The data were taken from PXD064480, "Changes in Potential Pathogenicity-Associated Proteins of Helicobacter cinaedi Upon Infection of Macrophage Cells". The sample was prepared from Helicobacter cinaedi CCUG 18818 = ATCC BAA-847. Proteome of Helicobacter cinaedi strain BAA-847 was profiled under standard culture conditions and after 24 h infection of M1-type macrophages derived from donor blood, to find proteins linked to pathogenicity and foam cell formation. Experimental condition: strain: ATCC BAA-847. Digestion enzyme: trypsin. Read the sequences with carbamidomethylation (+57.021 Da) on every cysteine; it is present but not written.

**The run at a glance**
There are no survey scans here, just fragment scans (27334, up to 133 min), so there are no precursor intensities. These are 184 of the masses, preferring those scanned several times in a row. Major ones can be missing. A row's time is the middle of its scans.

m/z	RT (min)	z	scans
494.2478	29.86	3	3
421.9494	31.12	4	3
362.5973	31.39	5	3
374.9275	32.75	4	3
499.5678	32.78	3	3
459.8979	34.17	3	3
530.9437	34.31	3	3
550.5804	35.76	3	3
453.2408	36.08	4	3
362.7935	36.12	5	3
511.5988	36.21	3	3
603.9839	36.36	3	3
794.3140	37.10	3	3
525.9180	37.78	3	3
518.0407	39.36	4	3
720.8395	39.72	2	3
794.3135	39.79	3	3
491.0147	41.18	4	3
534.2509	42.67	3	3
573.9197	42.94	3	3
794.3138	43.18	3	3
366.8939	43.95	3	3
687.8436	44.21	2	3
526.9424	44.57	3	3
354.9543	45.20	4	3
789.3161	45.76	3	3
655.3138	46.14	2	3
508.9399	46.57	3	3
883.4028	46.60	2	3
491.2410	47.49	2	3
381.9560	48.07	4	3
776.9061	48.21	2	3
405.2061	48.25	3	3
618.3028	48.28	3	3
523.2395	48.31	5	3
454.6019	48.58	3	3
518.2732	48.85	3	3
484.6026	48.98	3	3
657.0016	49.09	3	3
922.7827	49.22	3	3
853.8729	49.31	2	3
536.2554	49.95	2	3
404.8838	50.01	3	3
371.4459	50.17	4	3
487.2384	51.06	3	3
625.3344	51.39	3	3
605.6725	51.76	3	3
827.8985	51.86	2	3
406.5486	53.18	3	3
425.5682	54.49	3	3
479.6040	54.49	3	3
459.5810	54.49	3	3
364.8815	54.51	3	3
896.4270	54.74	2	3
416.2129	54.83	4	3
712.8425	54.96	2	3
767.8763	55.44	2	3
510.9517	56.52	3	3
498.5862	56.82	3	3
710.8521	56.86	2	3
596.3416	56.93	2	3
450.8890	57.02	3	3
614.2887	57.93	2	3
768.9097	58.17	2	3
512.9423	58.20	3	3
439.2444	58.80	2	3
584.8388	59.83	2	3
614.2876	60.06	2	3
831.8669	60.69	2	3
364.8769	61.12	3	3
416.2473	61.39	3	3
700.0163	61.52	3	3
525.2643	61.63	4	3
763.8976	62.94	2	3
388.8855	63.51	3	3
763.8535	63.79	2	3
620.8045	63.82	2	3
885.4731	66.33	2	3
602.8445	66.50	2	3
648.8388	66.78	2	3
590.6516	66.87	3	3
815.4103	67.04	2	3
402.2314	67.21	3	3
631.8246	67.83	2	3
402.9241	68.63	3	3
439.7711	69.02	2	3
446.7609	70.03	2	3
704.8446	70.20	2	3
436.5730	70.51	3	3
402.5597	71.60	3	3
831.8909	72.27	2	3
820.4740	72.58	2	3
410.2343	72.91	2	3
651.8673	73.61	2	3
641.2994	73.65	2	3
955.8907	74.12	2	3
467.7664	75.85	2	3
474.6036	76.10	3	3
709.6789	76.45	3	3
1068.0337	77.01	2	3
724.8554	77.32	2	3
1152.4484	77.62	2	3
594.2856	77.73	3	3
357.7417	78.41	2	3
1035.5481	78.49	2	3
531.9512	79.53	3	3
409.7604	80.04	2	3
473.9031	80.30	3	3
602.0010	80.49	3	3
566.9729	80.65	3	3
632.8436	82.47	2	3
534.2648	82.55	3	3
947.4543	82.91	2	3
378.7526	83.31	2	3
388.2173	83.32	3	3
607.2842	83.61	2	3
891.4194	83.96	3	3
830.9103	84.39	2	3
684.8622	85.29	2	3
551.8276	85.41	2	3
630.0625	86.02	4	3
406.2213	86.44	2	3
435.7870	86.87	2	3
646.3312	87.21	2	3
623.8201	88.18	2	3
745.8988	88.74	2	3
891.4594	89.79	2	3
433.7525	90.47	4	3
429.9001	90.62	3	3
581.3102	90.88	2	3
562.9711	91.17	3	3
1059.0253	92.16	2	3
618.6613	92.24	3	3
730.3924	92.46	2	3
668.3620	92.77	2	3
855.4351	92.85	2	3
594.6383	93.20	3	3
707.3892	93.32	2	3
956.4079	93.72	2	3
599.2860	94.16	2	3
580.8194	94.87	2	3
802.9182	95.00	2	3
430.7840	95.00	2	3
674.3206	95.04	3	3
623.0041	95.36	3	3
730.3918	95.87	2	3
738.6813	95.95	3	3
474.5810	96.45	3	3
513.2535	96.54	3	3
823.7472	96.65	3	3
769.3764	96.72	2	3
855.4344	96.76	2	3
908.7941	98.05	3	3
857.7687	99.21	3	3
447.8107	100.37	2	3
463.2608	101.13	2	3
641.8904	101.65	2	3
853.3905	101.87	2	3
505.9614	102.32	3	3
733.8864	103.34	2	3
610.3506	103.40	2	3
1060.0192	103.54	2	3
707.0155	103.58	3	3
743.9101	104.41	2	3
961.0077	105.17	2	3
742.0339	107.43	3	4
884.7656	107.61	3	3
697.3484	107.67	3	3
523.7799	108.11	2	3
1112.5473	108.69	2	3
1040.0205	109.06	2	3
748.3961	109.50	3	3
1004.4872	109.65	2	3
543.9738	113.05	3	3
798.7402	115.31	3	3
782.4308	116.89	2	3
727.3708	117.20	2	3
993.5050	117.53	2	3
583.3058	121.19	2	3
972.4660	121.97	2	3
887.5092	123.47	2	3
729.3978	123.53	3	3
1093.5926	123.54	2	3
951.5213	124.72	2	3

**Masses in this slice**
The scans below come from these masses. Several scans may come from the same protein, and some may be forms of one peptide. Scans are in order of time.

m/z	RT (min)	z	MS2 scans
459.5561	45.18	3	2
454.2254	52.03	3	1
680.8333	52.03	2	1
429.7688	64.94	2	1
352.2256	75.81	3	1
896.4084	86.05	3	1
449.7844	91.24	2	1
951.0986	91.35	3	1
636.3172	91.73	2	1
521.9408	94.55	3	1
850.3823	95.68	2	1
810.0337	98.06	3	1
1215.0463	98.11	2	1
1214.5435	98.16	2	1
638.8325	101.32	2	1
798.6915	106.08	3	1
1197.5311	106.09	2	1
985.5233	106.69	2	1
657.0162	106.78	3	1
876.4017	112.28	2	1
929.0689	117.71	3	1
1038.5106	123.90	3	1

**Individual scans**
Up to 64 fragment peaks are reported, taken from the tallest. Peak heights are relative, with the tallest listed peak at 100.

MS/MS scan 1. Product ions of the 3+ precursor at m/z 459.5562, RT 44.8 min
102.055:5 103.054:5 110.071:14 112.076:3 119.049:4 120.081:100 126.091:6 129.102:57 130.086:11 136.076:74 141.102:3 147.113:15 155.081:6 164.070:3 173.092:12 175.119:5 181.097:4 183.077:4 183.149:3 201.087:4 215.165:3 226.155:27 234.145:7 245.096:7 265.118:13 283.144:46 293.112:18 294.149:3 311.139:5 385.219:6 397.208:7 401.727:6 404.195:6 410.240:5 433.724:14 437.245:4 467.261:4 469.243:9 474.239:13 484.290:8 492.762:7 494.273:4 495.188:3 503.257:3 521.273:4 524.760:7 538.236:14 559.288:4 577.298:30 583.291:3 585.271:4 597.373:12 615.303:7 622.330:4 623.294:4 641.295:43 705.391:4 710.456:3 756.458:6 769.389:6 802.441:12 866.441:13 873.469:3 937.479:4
Peptide candidates:
1) FYEAPKPM[+15.9949]YSK [0.99]
From: RNA-binding protein KhpB N-terminal domain-containing protein (HCBAA847_1196, A0AAI8QH48)
Peak annotations: 102.055 (imm. E), 120.081 (imm. F), 129.102 (y1-H2O), 130.086 (y1-NH3), 136.076 (imm. Y), 147.113 (y1), 173.092 (EA-CO internal), 183.077 (EA-H2O internal), 201.087 (EA internal), 226.155 (PK internal), 234.145 (y2), 245.096 (PM[+15.9949] internal), 265.118 (YE-CO internal), 283.144 (a2), 293.112 (YE internal), 311.139 (b2), 397.208 (y3), 401.727 (y7-CH4SO++), 433.724 (y7++), 437.245 (y8-CH4SO++), 469.243 (y8++), 495.188 (PM[+15.9949]YS internal), 524.760 (y9-H2O++), 577.298 (y5-CH4SO), 615.303 (y10++), 641.295 (y5), 705.391 (y6-CH4SO), 769.389 (y6), 802.441 (y7-CH4SO), 866.441 (y7), 937.479 (y8)

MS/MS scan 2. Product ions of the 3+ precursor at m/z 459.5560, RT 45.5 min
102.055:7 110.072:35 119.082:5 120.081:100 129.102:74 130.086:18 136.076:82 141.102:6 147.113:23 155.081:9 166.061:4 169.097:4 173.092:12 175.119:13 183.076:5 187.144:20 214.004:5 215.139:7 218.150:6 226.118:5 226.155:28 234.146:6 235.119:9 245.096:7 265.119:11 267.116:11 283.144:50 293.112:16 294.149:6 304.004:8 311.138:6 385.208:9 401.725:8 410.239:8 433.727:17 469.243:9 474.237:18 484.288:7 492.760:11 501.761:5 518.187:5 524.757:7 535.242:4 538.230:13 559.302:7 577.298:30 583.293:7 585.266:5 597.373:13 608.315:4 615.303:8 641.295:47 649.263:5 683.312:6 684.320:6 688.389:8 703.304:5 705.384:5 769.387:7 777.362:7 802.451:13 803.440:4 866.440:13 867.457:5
Same precursor as scan 1. Recurring here: that scan's y1, y2, y5, y6, y7, y7++, y8++ and y10++.
Peptide candidates:
1) FYEAPKPM[+15.9949]YSK [0.99]
From: RNA-binding protein KhpB N-terminal domain-containing protein (HCBAA847_1196, A0AAI8QH48)
Peak annotations: 102.055 (imm. E), 120.081 (imm. F), 129.102 (y1-H2O), 130.086 (y1-NH3), 136.076 (imm. Y), 141.102 (AP-CO internal), 147.113 (y1), 169.097 (AP internal), 226.155 (PK internal), 234.146 (y2), 245.096 (PM[+15.9949] internal), 265.119 (YE-CO internal), 283.144 (a2), 293.112 (YE internal), 311.138 (b2), 401.725 (y7-CH4SO++), 433.727 (y7++), 469.243 (y8++), 524.757 (y9-H2O++), 577.298 (y5-CH4SO), 583.293 (y10-CH4SO++), 615.303 (y10++), 641.295 (y5), 769.387 (y6), 866.440 (y7)

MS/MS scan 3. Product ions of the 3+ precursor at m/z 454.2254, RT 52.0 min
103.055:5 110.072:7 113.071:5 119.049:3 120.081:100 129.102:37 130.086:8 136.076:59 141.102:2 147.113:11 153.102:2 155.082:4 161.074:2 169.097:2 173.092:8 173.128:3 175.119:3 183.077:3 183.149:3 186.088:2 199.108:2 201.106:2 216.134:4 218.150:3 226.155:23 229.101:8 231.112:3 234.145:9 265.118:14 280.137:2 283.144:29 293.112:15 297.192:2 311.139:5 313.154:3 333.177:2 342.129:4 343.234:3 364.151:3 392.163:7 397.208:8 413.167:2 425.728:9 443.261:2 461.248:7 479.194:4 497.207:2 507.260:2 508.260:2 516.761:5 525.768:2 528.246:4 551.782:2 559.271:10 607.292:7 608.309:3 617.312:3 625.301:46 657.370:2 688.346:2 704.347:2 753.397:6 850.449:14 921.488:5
Compared with scan 2, the neutral mass is about 15.99 Da lighter. Shared peaks include that scan's b2, y1 and y2. Moved by the same mass, divided by the ion's charge: that scan's y5 to 625.301, y6 to 753.397, y7 to 850.449, y7++ to 425.728, y8++ to 461.248.
Peptide candidates:
1) FYEAPKPMYSK [0.99]
From: RNA-binding protein KhpB N-terminal domain-containing protein (HCBAA847_1196, A0AAI8QH48)
Peak annotations: 120.081 (imm. F), 129.102 (y1-H2O), 130.086 (y1-NH3), 136.076 (imm. Y), 141.102 (AP-CO internal), 147.113 (y1), 169.097 (AP internal), 199.108 (y3++), 201.106 (PM-CO internal), 216.134 (y2-H2O), 226.155 (PK internal), 229.101 (PM internal), 234.145 (y2), 265.118 (YE-CO internal), 283.144 (a2), 293.112 (YE internal), 297.192 (APK internal), 311.139 (b2), 313.154 (y5++), 364.151 (YEA internal), 392.163 (PMY internal), 397.208 (y3), 425.728 (y7++), 461.248 (y8++), 479.194 (PMYS internal), 516.761 (y9-H2O++), 525.768 (y9++), 528.246 (y4), 617.312 (PKPMY internal), 625.301 (y5), 704.347 (PKPMYS internal), 753.397 (y6), 850.449 (y7), 921.488 (y8)

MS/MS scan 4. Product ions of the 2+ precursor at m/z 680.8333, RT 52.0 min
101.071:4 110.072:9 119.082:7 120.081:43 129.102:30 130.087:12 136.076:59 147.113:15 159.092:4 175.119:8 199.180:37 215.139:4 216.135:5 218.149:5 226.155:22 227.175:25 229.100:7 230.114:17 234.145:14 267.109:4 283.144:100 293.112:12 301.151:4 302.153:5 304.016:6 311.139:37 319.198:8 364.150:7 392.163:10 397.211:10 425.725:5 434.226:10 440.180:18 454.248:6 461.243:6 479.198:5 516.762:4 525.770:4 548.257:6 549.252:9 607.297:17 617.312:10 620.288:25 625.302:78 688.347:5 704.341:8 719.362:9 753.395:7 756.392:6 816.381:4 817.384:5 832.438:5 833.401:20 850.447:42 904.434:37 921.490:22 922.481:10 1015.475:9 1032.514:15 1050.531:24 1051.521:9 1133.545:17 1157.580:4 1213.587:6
The same neutral mass as scan 3, at another charge and at about the same time. The peaks in common include scan 3's y3, y5, y6, y7, y7++, y8, y8++ and y9++.
Peptide candidates:
1) FYEAPKPMYSK [0.99]
From: RNA-binding protein KhpB N-terminal domain-containing protein (HCBAA847_1196, A0AAI8QH48)
Peak annotations: 120.081 (imm. F), 129.102 (y1-H2O), 130.087 (y1-NH3), 136.076 (imm. Y), 147.113 (y1), 216.135 (y2-H2O), 226.155 (PK internal), 229.100 (PM internal), 234.145 (y2), 283.144 (a2), 293.112 (YE internal), 311.139 (b2), 364.150 (YEA internal), 392.163 (PMY internal), 397.211 (y3), 425.725 (y7++), 440.180 (b3), 454.248 (PKPM internal), 461.243 (y8++), 479.198 (PMYS internal), 516.762 (y9-H2O++), 525.770 (y9++), 607.297 (y10++), 617.312 (PKPMY internal), 625.302 (y5), 704.341 (PKPMYS internal), 753.395 (y6), 816.381 (b7-NH3), 832.438 (y7-H2O), 850.447 (y7), 921.490 (y8), 1032.514 (y9-H2O), 1050.531 (y9), 1213.587 (y10)

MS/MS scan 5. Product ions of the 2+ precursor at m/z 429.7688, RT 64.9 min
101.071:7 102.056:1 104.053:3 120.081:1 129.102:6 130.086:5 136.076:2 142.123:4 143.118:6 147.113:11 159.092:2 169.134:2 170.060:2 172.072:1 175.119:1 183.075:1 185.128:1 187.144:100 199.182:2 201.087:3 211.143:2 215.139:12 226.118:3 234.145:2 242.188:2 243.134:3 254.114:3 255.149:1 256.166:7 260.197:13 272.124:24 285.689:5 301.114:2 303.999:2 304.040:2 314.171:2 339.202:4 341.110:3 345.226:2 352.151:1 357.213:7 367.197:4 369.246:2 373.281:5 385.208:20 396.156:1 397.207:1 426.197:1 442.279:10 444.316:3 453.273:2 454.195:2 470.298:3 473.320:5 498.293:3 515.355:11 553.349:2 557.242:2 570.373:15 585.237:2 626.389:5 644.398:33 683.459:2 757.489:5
Peptide candidates:
1) TLEAALIK [0.99]
From: RNA-binding protein KhpB N-terminal domain-containing protein (HCBAA847_1196, A0AAI8QH48)
Peak annotations: 102.056 (imm. E), 129.102 (y1-H2O), 130.086 (y1-NH3), 147.113 (y1), 183.075 (EA-H2O internal), 185.128 (AL internal), 187.144 (a2), 201.087 (EA internal), 215.139 (b2), 242.188 (y2-H2O), 243.134 (LE internal), 254.114 (EAA-H2O internal), 256.166 (AAL internal), 260.197 (y2), 272.124 (EAA internal), 314.171 (LEA internal), 373.281 (y3), 385.208 (LEAA internal), 397.207 (b4-H2O), 444.316 (y4), 515.355 (y5), 626.389 (y6-H2O), 644.398 (y6), 757.489 (y7)

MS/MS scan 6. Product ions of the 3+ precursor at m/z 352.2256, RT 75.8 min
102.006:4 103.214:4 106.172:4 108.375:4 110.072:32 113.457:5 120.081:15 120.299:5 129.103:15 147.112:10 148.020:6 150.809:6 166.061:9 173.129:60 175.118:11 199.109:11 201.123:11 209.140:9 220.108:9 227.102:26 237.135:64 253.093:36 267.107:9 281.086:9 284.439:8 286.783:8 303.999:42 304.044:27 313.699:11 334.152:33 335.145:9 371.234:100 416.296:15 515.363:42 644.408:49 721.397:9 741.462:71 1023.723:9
Peptide candidates:
1) LSIPEVLKR [0.99]
From: Cyclic dehypoxanthine futalosine synthase (mqnC, A0AAI8ML93)
Peak annotations: 173.129 (a2), 175.118 (y1), 199.109 (PE-CO internal), 201.123 (b2), 227.102 (PE internal), 313.699 (y5-H2O++), 371.234 (y6++), 416.296 (y3), 515.363 (y4), 644.408 (y5), 741.462 (y6)

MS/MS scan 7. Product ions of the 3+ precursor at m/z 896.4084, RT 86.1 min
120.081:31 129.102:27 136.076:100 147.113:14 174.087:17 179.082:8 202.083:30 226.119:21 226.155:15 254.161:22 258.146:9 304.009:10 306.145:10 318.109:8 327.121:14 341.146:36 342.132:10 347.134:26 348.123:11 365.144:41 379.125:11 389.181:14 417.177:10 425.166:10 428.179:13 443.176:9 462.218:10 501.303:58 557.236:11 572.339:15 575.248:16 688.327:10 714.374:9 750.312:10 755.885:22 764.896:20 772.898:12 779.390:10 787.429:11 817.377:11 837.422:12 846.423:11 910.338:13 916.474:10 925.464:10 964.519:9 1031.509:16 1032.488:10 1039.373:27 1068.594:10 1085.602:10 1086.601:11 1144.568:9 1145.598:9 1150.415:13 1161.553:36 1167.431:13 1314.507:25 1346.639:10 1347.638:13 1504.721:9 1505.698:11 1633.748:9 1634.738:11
Peptide candidates:
1) NSYPQDSFIESASDLDENTAPKEK selected as M+2 [0.50]
2) NSYPQ[+0.9840]DSFIESASDLDENTAPKEK selected as M+1 [0.40]
Deamidation and a 13C precursor both add about 1 Da.
From: RNA-binding protein KhpB N-terminal domain-containing protein (HCBAA847_1196, A0AAI8QH48)
Peak annotations (first sequence): 120.081 (imm. F), 129.102 (y1-H2O), 136.076 (imm. Y), 147.113 (y1), 174.087 (a2), 202.083 (b2), 226.119 (PQ internal), 226.155 (PK internal), 258.146 (y2-H2O), 341.146 (PQD internal), 347.134 (b3-H2O), 348.123 (b3-NH3), 365.144 (b3), 389.181 (YPQ internal), 428.179 (PQDS internal), 501.303 (y4), 572.339 (y5), 575.248 (PQDSF internal), 688.327 (PQDSFI internal), 787.429 (y7), 817.377 (y15++), 916.474 (y8), 1031.509 (y9), 1144.568 (y10), 1346.639 (y12), 1347.638 (y12 isotope), 1504.721 (y14), 1633.748 (y15), 1634.738 (y15 isotope)

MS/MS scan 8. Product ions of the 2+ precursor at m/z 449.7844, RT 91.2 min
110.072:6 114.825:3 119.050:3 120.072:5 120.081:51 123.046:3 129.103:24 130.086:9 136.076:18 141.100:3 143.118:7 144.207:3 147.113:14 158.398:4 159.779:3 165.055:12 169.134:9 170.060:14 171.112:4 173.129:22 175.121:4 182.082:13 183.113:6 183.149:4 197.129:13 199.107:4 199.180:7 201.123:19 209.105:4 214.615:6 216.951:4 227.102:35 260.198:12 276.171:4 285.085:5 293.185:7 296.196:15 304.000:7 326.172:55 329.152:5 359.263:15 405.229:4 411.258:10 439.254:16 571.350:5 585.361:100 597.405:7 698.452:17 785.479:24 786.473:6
Compared with scan 6, the neutral mass is about 156.10 Da lighter. Recurring here: scan 6's b2. Shifted by that mass, divided by the ion's charge: that scan's y3 to 260.198 (y2 here), y4 to 359.263 (y3 here), y6 to 585.361 (y5 here), y6++ to 293.185 (y5++ here).
Peptide candidates:
1) LSIPEVLK [0.99]
From: Cyclic dehypoxanthine futalosine synthase (mqnC, A0AAI8ML93)
Peak annotations: 129.103 (y1-H2O), 130.086 (y1-NH3), 147.113 (y1), 173.129 (a2), 183.113 (b2-H2O), 199.107 (PE-CO internal), 201.123 (b2), 227.102 (PE internal), 260.198 (y2), 293.185 (y5++), 296.196 (b3-H2O), 326.172 (PEV internal), 359.263 (y3), 411.258 (b4), 439.254 (IPEV internal), 585.361 (y5), 698.452 (y6), 785.479 (y7)

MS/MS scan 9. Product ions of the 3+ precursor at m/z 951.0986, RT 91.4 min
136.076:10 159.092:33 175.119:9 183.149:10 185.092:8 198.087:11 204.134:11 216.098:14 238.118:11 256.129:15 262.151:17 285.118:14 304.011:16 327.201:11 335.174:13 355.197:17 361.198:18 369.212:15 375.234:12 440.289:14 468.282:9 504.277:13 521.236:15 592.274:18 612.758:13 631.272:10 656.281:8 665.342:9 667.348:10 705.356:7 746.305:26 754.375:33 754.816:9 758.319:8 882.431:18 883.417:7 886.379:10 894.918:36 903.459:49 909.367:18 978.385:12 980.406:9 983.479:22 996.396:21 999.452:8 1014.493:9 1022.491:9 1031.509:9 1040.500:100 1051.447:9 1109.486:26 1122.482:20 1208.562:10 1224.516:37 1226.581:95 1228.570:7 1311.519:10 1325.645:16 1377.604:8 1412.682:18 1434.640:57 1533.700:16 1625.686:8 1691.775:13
Peptide candidates:
1) SQSRGDDYSLDSQSVWGTQSYEISR [0.99]
From: RNA-binding protein KhpB N-terminal domain-containing protein (HCBAA847_1196, A0AAI8QH48)
Peak annotations: 136.076 (imm. Y), 159.092 (imm. W), 175.119 (y1), 198.087 (b2-H2O), 216.098 (b2), 262.151 (y2), 285.118 (b3-H2O), 375.234 (y3), 504.277 (y4), 612.758 (b11++), 631.272 (b6), 656.281 (b12++), 667.348 (y5), 746.305 (b7), 754.375 (y6), 754.816 (b14-H2O++), 882.431 (y7), 909.367 (b8), 978.385 (b9-H2O), 983.479 (y8), 996.396 (b9), 1022.491 (y9-H2O), 1040.500 (y9), 1109.486 (b10), 1208.562 (y10-H2O), 1224.516 (b11), 1226.581 (y10), 1325.645 (y11), 1412.682 (y12), 1625.686 (b15)

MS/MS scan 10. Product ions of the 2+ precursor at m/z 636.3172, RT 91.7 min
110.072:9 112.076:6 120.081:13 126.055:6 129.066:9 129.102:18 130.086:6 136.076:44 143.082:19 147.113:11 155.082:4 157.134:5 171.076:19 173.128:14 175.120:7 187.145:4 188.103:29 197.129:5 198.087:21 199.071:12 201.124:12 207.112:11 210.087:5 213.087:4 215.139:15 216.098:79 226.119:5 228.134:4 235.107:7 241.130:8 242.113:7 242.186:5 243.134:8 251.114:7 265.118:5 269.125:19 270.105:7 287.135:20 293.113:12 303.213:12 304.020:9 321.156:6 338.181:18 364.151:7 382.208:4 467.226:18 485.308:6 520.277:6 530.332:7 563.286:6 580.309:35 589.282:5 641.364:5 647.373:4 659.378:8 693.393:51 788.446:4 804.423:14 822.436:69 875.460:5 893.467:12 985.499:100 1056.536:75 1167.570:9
Peptide candidates:
1) NTAYEILERY [0.99]
From: Cyclic dehypoxanthine futalosine synthase (mqnC, A0AAI8ML93)
Peak annotations: 136.076 (imm. Y), 188.103 (a2), 198.087 (b2-H2O), 199.071 (b2-NH3), 207.112 (AY-CO internal), 215.139 (EI-CO internal), 216.098 (b2), 235.107 (AY internal), 243.134 (EI internal), 265.118 (YE-CO internal), 269.125 (b3-H2O), 270.105 (b3-NH3), 287.135 (b3), 293.113 (YE internal), 321.156 (y2-NH3), 338.181 (y2), 364.151 (AYE internal), 467.226 (y3), 563.286 (y4-NH3), 580.309 (y4), 693.393 (y5), 804.423 (y6-H2O), 822.436 (y6), 985.499 (y7), 1056.536 (y8)

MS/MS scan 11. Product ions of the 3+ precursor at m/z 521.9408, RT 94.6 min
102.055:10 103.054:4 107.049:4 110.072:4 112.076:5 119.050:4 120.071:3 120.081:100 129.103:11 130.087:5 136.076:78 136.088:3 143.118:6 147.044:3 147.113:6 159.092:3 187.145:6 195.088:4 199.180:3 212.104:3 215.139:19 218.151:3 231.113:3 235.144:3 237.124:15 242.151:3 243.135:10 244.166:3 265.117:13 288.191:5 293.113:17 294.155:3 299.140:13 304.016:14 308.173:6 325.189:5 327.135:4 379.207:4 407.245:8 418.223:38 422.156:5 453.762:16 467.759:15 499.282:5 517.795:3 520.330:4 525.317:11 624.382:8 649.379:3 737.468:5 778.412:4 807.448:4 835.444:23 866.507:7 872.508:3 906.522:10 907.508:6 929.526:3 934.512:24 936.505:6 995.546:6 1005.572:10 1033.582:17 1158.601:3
Peptide candidates:
1) IEYYEELVGHIAK [0.99]
From: Cyclic dehypoxanthine futalosine synthase (mqnC, A0AAI8ML93)
Peak annotations: 102.055 (imm. E), 110.072 (imm. H), 129.103 (y1-H2O), 130.087 (y1-NH3), 136.076 (imm. Y), 147.113 (y1), 215.139 (a2), 218.151 (y2), 243.135 (b2), 294.155 (VGH internal), 308.173 (GHI internal), 379.207 (GHIA internal), 422.156 (YEE internal), 525.317 (y5), 624.382 (y6), 737.468 (y7), 866.507 (y8), 995.546 (y9), 1158.601 (y10)

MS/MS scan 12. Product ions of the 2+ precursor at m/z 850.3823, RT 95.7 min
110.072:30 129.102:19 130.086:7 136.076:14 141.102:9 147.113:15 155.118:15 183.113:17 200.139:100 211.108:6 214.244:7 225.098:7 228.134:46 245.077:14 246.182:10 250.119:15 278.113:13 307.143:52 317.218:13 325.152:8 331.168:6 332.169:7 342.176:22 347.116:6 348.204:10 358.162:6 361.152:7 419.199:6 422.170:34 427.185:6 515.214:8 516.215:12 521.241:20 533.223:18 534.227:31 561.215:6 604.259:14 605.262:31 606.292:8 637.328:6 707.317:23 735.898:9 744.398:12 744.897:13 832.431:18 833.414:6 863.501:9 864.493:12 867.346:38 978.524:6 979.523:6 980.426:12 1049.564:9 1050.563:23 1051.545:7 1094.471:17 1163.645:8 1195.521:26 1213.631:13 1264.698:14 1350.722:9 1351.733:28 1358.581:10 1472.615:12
Peptide candidates:
1) NINYTNICWVDCK [0.99]
From: Cyclic dehypoxanthine futalosine synthase (mqnC, A0AAI8ML93)
Peak annotations: 129.102 (y1-H2O), 130.086 (y1-NH3), 136.076 (imm. Y), 147.113 (y1), 200.139 (a2), 211.108 (b2-NH3), 228.134 (b2), 250.119 (NY-CO internal), 278.113 (NY internal), 307.143 (y2), 325.152 (b3-NH3), 342.176 (b3), 347.116 (CW internal), 422.170 (y3), 521.241 (y4), 561.215 (CWVD internal), 606.292 (b5), 707.317 (y5), 833.414 (b7), 867.346 (y6), 980.426 (y7), 1094.471 (y8), 1195.521 (y9), 1358.581 (y10), 1472.615 (y11)

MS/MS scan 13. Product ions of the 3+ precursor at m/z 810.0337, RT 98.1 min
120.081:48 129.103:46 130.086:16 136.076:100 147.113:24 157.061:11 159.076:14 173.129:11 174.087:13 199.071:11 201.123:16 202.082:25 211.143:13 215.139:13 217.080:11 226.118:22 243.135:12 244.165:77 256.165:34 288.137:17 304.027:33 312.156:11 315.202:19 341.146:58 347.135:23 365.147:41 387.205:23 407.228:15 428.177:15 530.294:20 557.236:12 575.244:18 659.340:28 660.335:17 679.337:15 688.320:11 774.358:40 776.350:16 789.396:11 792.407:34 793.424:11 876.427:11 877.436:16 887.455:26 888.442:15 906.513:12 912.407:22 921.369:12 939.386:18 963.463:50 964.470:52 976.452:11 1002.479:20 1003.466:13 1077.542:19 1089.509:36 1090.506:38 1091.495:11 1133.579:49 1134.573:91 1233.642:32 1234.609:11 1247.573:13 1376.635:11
Peptide candidates:
1) NSYPQDSFIESASDLDENTAPK [0.99]
From: RNA-binding protein KhpB N-terminal domain-containing protein (HCBAA847_1196, A0AAI8QH48)
Peak annotations: 120.081 (imm. F), 129.103 (y1-H2O), 130.086 (y1-NH3), 136.076 (imm. Y), 147.113 (y1), 174.087 (a2), 202.082 (b2), 244.165 (y2), 315.202 (y3), 341.146 (PQD internal), 347.135 (b3-H2O), 365.147 (b3), 428.177 (PQDS internal), 530.294 (y5), 575.244 (PQDSF internal), 659.340 (y6), 774.358 (y7), 887.455 (y8), 921.369 (b8-H2O), 939.386 (b8), 1002.479 (y9), 1089.509 (y10), 1090.506 (y10 isotope), 1247.573 (y12), 1376.635 (y13)

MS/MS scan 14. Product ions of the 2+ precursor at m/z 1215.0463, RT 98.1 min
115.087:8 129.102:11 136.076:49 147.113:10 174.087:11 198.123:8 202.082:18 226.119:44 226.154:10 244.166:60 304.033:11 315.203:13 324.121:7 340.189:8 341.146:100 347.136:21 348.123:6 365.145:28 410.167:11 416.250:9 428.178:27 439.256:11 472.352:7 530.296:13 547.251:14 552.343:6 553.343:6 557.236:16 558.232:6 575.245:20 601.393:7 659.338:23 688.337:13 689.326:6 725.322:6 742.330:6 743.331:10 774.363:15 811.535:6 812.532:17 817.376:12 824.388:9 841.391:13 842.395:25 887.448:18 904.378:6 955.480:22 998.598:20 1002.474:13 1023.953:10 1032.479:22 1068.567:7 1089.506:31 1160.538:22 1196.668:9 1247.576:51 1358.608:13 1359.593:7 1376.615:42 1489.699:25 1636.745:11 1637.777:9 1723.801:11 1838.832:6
Peptide candidates:
1) NSYPQDSFIESASDLDENTAPK selected as M+1 [0.99]
From: RNA-binding protein KhpB N-terminal domain-containing protein (HCBAA847_1196, A0AAI8QH48)
Peak annotations: 129.102 (y1-H2O), 136.076 (imm. Y), 147.113 (y1), 174.087 (a2), 198.123 (PQ-CO internal), 202.082 (b2), 226.119 (PQ internal), 226.154 (y2-H2O), 244.166 (y2), 315.203 (y3), 341.146 (PQD internal), 347.136 (b3-H2O), 348.123 (b3-NH3), 365.145 (b3), 416.250 (y4), 428.178 (PQDS internal), 530.296 (y5), 575.245 (PQDSF internal), 659.338 (y6), 774.363 (y7), 887.448 (y8), 1002.474 (y9), 1023.953 (y19-NH3++), 1032.479 (y19++), 1089.506 (y10), 1160.538 (y11), 1247.576 (y12), 1358.608 (y13-H2O), 1359.593 (y13-NH3), 1376.615 (y13), 1489.699 (y14), 1723.801 (y16), 1838.832 (y17)

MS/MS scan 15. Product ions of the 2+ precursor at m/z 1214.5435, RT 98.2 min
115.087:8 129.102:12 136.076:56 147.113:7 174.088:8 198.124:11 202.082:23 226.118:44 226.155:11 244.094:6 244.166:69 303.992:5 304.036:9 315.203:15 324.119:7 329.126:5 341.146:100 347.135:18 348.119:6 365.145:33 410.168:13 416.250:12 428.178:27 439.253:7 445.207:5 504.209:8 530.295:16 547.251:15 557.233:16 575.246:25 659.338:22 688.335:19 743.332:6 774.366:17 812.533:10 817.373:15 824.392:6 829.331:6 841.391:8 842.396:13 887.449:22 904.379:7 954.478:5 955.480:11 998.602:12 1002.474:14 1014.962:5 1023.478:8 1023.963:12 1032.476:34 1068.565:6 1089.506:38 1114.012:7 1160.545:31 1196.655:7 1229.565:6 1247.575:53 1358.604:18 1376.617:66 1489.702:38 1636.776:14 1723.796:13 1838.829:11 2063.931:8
Same neutral mass as scan 13, in a different charge state and at about the same time. Recurring here: scan 13's y5, y6, y7, y8, y9, y10, y12 and y13.
Peptide candidates:
1) NSYPQDSFIESASDLDENTAPK [0.99]
From: RNA-binding protein KhpB N-terminal domain-containing protein (HCBAA847_1196, A0AAI8QH48)
Peak annotations: 129.102 (y1-H2O), 136.076 (imm. Y), 147.113 (y1), 174.088 (a2), 198.124 (PQ-CO internal), 202.082 (b2), 226.118 (PQ internal), 226.155 (y2-H2O), 244.094 (QD internal), 244.166 (y2), 315.203 (y3), 341.146 (PQD internal), 347.135 (b3-H2O), 348.119 (b3-NH3), 365.145 (b3), 416.250 (y4), 428.178 (PQDS internal), 504.209 (YPQD internal), 530.295 (y5), 575.246 (PQDSF internal), 659.338 (y6), 688.335 (PQDSFI internal), 774.366 (y7), 887.449 (y8), 1002.474 (y9), 1023.478 (y19-H2O++), 1023.963 (y19-NH3++), 1032.476 (y19++), 1089.506 (y10), 1114.012 (y20++), 1160.545 (y11), 1229.565 (y12-H2O), 1247.575 (y12), 1358.604 (y13-H2O), 1376.617 (y13), 1489.702 (y14), 1636.776 (y15), 1723.796 (y16), 1838.829 (y17), 2063.931 (y19)

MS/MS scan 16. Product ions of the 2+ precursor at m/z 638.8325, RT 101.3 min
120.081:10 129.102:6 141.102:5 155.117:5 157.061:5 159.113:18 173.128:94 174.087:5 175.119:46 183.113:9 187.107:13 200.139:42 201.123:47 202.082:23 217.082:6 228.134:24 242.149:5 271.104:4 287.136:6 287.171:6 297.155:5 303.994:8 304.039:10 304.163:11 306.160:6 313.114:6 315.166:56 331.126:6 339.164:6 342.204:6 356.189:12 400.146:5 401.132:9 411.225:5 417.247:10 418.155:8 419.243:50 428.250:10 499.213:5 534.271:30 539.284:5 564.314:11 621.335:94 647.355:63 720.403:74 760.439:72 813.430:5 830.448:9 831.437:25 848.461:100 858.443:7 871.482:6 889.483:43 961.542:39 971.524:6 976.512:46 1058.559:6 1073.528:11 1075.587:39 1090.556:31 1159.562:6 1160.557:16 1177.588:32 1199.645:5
Peptide candidates:
1) VSNSEILDLMR [0.99]
From: Cyclic dehypoxanthine futalosine synthase (mqnC, A0AAI8ML93)
Peak annotations: 159.113 (a2), 175.119 (y1), 187.107 (b2), 306.160 (y2), 313.114 (NSE-H2O internal), 331.126 (NSE internal), 342.204 (ILD internal), 418.155 (SNSE internal), 419.243 (y3), 499.213 (b5-H2O), 534.271 (y4), 647.355 (y5), 760.439 (y6), 889.483 (y7), 976.512 (y8), 1073.528 (y9-NH3), 1090.556 (y9), 1160.557 (y10-NH3), 1177.588 (y10)
Likely also present: SLNIQVGFIER (2+), giving 201.123 (b2), 304.163 (y2), 315.166 (b3), 417.247 (y3), 428.250 (b4), 564.314 (y4), 621.335 (y5), 720.403 (y6), 848.461 (y7), 961.542 (y8), 1075.587 (y9)

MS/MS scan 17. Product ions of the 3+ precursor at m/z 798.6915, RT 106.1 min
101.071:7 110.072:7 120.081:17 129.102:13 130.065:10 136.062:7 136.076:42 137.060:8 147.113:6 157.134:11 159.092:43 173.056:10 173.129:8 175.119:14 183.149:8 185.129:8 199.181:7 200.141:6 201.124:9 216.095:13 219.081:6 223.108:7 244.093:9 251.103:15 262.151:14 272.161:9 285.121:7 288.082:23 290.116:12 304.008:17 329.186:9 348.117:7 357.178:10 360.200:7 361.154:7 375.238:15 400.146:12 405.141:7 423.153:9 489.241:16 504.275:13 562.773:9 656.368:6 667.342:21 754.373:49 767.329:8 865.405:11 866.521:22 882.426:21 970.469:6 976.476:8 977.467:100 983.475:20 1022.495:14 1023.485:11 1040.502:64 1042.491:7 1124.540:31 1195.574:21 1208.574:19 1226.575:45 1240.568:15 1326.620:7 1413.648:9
Peptide candidates:
1) GDDYSLDSQSVWGTQSYEISR selected as M+1 [0.99]
From: RNA-binding protein KhpB N-terminal domain-containing protein (HCBAA847_1196, A0AAI8QH48)
Peak annotations: 101.071 (imm. Q), 136.076 (imm. Y), 159.092 (imm. W), 173.056 (b2), 173.129 (SL-CO internal), 175.119 (y1), 201.124 (SL internal), 223.108 (YS-CO internal), 251.103 (YS internal), 262.151 (y2), 288.082 (b3), 375.238 (y3), 504.275 (y4), 667.342 (y5), 754.373 (y6), 865.405 (y7-NH3), 882.426 (y7), 983.475 (y8), 1022.495 (y9-H2O), 1023.485 (y9-NH3), 1040.502 (y9), 1208.574 (y10-H2O), 1226.575 (y10)

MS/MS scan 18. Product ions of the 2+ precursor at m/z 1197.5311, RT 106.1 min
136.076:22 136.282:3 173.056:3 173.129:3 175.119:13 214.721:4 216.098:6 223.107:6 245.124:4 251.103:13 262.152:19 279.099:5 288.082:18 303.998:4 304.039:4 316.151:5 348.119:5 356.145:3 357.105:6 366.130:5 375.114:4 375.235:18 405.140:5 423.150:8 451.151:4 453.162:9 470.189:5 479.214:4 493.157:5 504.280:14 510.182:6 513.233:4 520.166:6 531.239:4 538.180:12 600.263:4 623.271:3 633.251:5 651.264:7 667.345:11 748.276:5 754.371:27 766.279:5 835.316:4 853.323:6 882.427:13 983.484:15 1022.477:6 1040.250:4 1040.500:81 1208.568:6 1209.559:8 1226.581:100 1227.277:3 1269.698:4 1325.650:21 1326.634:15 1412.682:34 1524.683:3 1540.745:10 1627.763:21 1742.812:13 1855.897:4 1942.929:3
Peptide candidates:
1) GDDYSLDSQSVWGTQSYEISR selected as M+1 [0.99]
From: RNA-binding protein KhpB N-terminal domain-containing protein (HCBAA847_1196, A0AAI8QH48)
Peak annotations: 136.076 (imm. Y), 173.056 (b2), 175.119 (y1), 216.098 (SQ internal), 223.107 (YS-CO internal), 245.124 (y2-NH3), 251.103 (YS internal), 262.152 (y2), 279.099 (DY internal), 288.082 (b3), 316.151 (SLD internal), 348.119 (DYS-H2O internal), 366.130 (DYS internal), 375.235 (y3), 423.150 (a4), 451.151 (b4), 479.214 (DYSL internal), 504.280 (y4), 510.182 (a5), 520.166 (b5-H2O), 538.180 (b5), 623.271 (a6), 633.251 (b6-H2O), 651.264 (b6), 667.345 (y5), 748.276 (b7-H2O), 754.371 (y6), 766.279 (b7), 835.316 (b8-H2O), 853.323 (b8), 882.427 (y7), 983.484 (y8), 1022.477 (y9-H2O), 1040.500 (y9), 1208.568 (y10-H2O), 1209.559 (y10-NH3), 1226.581 (y10), 1325.650 (y11), 1412.682 (y12), 1540.745 (y13), 1627.763 (y14), 1742.812 (y15), 1855.897 (y16), 1942.929 (y17)

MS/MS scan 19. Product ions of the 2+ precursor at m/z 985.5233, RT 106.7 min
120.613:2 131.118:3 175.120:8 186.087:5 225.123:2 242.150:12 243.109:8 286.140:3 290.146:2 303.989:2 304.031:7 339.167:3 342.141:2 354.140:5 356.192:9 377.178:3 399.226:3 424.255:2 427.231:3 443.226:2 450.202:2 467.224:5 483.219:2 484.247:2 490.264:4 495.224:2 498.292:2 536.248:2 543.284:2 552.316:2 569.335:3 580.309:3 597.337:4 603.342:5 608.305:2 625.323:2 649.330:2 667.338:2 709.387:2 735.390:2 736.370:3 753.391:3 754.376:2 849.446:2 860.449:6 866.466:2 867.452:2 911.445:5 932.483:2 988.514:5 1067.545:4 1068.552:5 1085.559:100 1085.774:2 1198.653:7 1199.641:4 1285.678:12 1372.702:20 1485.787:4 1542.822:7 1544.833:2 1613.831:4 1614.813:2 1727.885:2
Peptide candidates:
1) LQNAGLSSIPGAGAEILSDR selected as M+1 [0.99]
From: Cyclic dehypoxanthine futalosine synthase (mqnC, A0AAI8ML93)
Peak annotations: 175.120 (y1), 186.087 (NA internal), 225.123 (b2-NH3), 242.150 (b2), 243.109 (QN internal), 290.146 (y2), 339.167 (b3-NH3), 356.192 (b3), 377.178 (y3), 427.231 (b4), 467.224 (b5-NH3), 483.219 (PGAGAE internal), 484.247 (b5), 490.264 (y4), 543.284 (y11++), 580.309 (b6-NH3), 597.337 (b6), 603.342 (y5), 667.338 (b7-NH3), 753.391 (b8-H2O), 754.376 (b8-NH3), 860.449 (y8), 866.466 (b9-H2O), 867.452 (b9-NH3), 988.514 (y10), 1067.545 (y11-H2O), 1068.552 (y11-NH3), 1085.559 (y11), 1198.653 (y12), 1285.678 (y13), 1372.702 (y14), 1485.787 (y15), 1542.822 (y16), 1613.831 (y17), 1727.885 (y18)

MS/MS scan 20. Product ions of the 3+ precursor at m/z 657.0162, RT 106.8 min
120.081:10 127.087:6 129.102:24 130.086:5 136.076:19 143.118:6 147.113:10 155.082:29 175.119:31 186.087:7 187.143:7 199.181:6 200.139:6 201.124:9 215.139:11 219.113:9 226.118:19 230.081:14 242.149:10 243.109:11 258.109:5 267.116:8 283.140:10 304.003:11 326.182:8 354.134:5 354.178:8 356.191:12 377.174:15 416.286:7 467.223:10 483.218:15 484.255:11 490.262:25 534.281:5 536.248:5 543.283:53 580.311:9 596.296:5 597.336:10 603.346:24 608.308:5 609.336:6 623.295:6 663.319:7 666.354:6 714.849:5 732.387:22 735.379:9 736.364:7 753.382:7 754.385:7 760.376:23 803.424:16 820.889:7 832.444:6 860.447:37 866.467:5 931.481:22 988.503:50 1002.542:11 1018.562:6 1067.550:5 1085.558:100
Peptide candidates:
1) LQNAGLSSIPGAGAEILSDR [0.99]
From: Cyclic dehypoxanthine futalosine synthase (mqnC, A0AAI8ML93)
Peak annotations: 127.087 (PG-CO internal), 155.082 (PG internal), 175.119 (y1), 186.087 (NA internal), 201.124 (LS internal), 226.118 (PGA internal), 242.149 (b2), 243.109 (QN internal), 258.109 (GAE internal), 283.140 (PGAG internal), 354.178 (PGAGA internal), 356.191 (b3), 377.174 (y3), 467.223 (b5-NH3), 483.218 (PGAGAE internal), 484.255 (b5), 490.262 (y4), 534.281 (y11-H2O++), 543.283 (y11++), 580.311 (b6-NH3), 597.336 (b6), 603.346 (y5), 666.354 (b7-H2O), 732.387 (y6), 753.382 (b8-H2O), 803.424 (y7), 860.447 (y8), 866.467 (b9-H2O), 931.481 (y9), 988.503 (y10), 1067.550 (y11-H2O), 1085.558 (y11)

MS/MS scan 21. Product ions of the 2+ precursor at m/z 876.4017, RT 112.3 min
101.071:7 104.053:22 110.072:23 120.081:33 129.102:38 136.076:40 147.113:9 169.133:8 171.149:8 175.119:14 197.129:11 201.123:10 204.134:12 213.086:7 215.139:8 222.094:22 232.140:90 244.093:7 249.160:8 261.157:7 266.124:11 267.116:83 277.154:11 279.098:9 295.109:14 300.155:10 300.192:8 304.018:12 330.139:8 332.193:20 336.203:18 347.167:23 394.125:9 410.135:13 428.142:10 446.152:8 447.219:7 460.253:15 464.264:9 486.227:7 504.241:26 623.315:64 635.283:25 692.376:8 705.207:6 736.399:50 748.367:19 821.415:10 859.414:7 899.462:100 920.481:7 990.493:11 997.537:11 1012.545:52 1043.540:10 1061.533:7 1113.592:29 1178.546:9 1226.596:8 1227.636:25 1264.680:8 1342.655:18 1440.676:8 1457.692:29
Peptide candidates:
1) MYDDNTLYIYIDGR [0.99]
From: RNA-binding protein KhpB N-terminal domain-containing protein (HCBAA847_1196, A0AAI8QH48)
Peak annotations: 104.053 (imm. M), 136.076 (imm. Y), 175.119 (y1), 197.129 (TL-H2O internal), 215.139 (TL internal), 232.140 (y2), 249.160 (LY-CO internal), 267.116 (a2), 277.154 (LY internal), 279.098 (YD internal), 295.109 (b2), 330.139 (y3-NH3), 347.167 (y3), 394.125 (YDD internal), 410.135 (b3), 446.152 (DDNT internal), 460.253 (y4), 623.315 (y5), 736.399 (y6), 899.462 (y7), 1012.545 (y8), 1113.592 (y9), 1227.636 (y10), 1342.655 (y11), 1440.676 (y12-NH3), 1457.692 (y12)

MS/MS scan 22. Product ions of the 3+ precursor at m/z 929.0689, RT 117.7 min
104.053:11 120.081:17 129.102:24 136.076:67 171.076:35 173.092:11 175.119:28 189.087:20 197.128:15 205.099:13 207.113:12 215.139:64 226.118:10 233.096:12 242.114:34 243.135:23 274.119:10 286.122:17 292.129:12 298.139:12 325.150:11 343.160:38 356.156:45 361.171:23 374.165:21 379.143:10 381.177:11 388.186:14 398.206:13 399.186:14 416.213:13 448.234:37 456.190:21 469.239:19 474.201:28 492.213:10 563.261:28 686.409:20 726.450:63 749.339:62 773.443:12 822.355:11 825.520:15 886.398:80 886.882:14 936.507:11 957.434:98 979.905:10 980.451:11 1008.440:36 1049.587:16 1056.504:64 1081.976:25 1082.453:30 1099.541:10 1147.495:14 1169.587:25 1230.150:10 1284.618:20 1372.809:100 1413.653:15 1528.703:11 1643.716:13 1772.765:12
Peptide candidates:
1) STATMMFGSVEDDEDIVAHWDCIR [0.99]
From: Cyclic dehypoxanthine futalosine synthase (mqnC, A0AAI8ML93)
Peak annotations: 104.053 (imm. M), 120.081 (imm. F), 171.076 (b2-H2O), 173.092 (TA internal), 175.119 (y1), 189.087 (b2), 205.099 (TM-CO internal), 233.096 (TM internal), 242.114 (b3-H2O), 274.119 (FGS-H2O internal), 292.129 (FGS internal), 343.160 (b4-H2O), 361.171 (b4), 448.234 (y3), 474.201 (b5-H2O), 492.213 (b5), 563.261 (y4), 749.339 (y5), 822.355 (y13++), 886.398 (y6), 886.882 (y14++), 957.434 (y7), 1008.440 (y17++), 1056.504 (y8), 1081.976 (y18++), 1147.495 (y19++), 1169.587 (y9), 1284.618 (y10), 1413.653 (y11), 1643.716 (y13), 1772.765 (y14)
Likely also present: ASNTIPLIIYSPSLEIK (2+), giving 374.165 (b4), 686.409 (y6), 773.443 (y7), 936.507 (y8), 1049.587 (y9), 1372.809 (y12)

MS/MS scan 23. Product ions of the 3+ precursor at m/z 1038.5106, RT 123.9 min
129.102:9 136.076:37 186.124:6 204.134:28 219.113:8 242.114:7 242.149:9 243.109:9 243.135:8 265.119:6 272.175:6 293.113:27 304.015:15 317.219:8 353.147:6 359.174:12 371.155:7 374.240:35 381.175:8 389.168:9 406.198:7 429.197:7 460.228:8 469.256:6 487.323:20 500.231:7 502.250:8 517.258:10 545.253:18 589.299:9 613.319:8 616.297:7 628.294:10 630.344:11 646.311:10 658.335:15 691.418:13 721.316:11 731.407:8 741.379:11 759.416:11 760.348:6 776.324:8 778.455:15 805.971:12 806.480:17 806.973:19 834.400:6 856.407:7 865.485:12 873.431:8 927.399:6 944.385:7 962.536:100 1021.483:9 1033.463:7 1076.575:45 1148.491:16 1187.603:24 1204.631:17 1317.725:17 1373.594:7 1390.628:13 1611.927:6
Peptide candidates:
1) ASTELNCSVADLEYEIIQNPSSGFLGLGK selected as M+1 [0.99]
From: RNA-binding protein KhpB N-terminal domain-containing protein (HCBAA847_1196, A0AAI8QH48)
Peak annotations: 129.102 (y1-H2O), 136.076 (imm. Y), 186.124 (y2-H2O), 204.134 (y2), 242.114 (b3-H2O), 242.149 (IQ internal), 243.109 (QN internal), 243.135 (EL internal), 265.119 (EY-CO internal), 293.113 (EY internal), 317.219 (y3), 371.155 (b4-H2O), 374.240 (y4), 389.168 (b4), 406.198 (LEY internal), 429.197 (ADLE internal), 487.323 (y5), 502.250 (b5), 589.299 (PSSGFL internal), 616.297 (b6), 691.418 (y7), 776.324 (b7), 778.455 (y8), 865.485 (y9), 962.536 (y10), 1033.463 (b10), 1076.575 (y11), 1148.491 (b11), 1187.603 (y12-NH3), 1204.631 (y12), 1317.725 (y13), 1373.594 (b13-NH3), 1390.628 (b13)

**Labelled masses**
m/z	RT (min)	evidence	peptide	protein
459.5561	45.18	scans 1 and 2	FYEAPKPM[+15.9949]YSK	RNA-binding protein KhpB N-terminal domain-containing protein (A0AAI8QH48)
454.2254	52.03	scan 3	FYEAPKPMYSK	RNA-binding protein KhpB N-terminal domain-containing protein (A0AAI8QH48)
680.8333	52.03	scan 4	FYEAPKPMYSK	RNA-binding protein KhpB N-terminal domain-containing protein (A0AAI8QH48)
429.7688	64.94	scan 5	TLEAALIK	RNA-binding protein KhpB N-terminal domain-containing protein (A0AAI8QH48)
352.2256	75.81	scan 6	LSIPEVLKR	mqnC
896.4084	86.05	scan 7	NSYPQDSFIESASDLDENTAPKEK selected as M+2 (uncertain)	RNA-binding protein KhpB N-terminal domain-containing protein (A0AAI8QH48)
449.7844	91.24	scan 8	LSIPEVLK	mqnC
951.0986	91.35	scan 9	SQSRGDDYSLDSQSVWGTQSYEISR	RNA-binding protein KhpB N-terminal domain-containing protein (A0AAI8QH48)
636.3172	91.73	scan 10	NTAYEILERY	mqnC
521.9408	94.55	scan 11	IEYYEELVGHIAK	mqnC
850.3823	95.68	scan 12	NINYTNICWVDCK	mqnC
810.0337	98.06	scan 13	NSYPQDSFIESASDLDENTAPK	RNA-binding protein KhpB N-terminal domain-containing protein (A0AAI8QH48)
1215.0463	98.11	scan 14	NSYPQDSFIESASDLDENTAPK selected as M+1	RNA-binding protein KhpB N-terminal domain-containing protein (A0AAI8QH48)
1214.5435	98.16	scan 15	NSYPQDSFIESASDLDENTAPK	RNA-binding protein KhpB N-terminal domain-containing protein (A0AAI8QH48)
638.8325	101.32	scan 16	VSNSEILDLMR	mqnC
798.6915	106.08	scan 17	GDDYSLDSQSVWGTQSYEISR selected as M+1	RNA-binding protein KhpB N-terminal domain-containing protein (A0AAI8QH48)
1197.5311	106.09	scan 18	GDDYSLDSQSVWGTQSYEISR selected as M+1	RNA-binding protein KhpB N-terminal domain-containing protein (A0AAI8QH48)
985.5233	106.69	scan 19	LQNAGLSSIPGAGAEILSDR selected as M+1	mqnC
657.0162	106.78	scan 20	LQNAGLSSIPGAGAEILSDR	mqnC
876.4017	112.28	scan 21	MYDDNTLYIYIDGR	RNA-binding protein KhpB N-terminal domain-containing protein (A0AAI8QH48)
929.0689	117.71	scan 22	STATMMFGSVEDDEDIVAHWDCIR	mqnC
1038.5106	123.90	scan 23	ASTELNCSVADLEYEIIQNPSSGFLGLGK selected as M+1	RNA-binding protein KhpB N-terminal domain-containing protein (A0AAI8QH48)

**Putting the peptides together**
- Scans 1, 2, 3, 4, 5, 7, 9, 13, 14, 15, 17, 18, 21 and 23: 8 peptides of RNA-binding protein KhpB N-terminal domain-containing protein (HCBAA847_1196, A0AAI8QH48). These scans cover residues 8-44, 85-133, 140-150 and 182-195 of its 304 residues.
- Scans 6, 8, 10, 11, 12, 16, 19, 20 and 22: 8 peptides of Cyclic dehypoxanthine futalosine synthase (mqnC, A0AAI8ML93). These scans cover residues 15-25, 56-68, 116-128, 152-180, 209-232 and 350-359 of its 359 residues.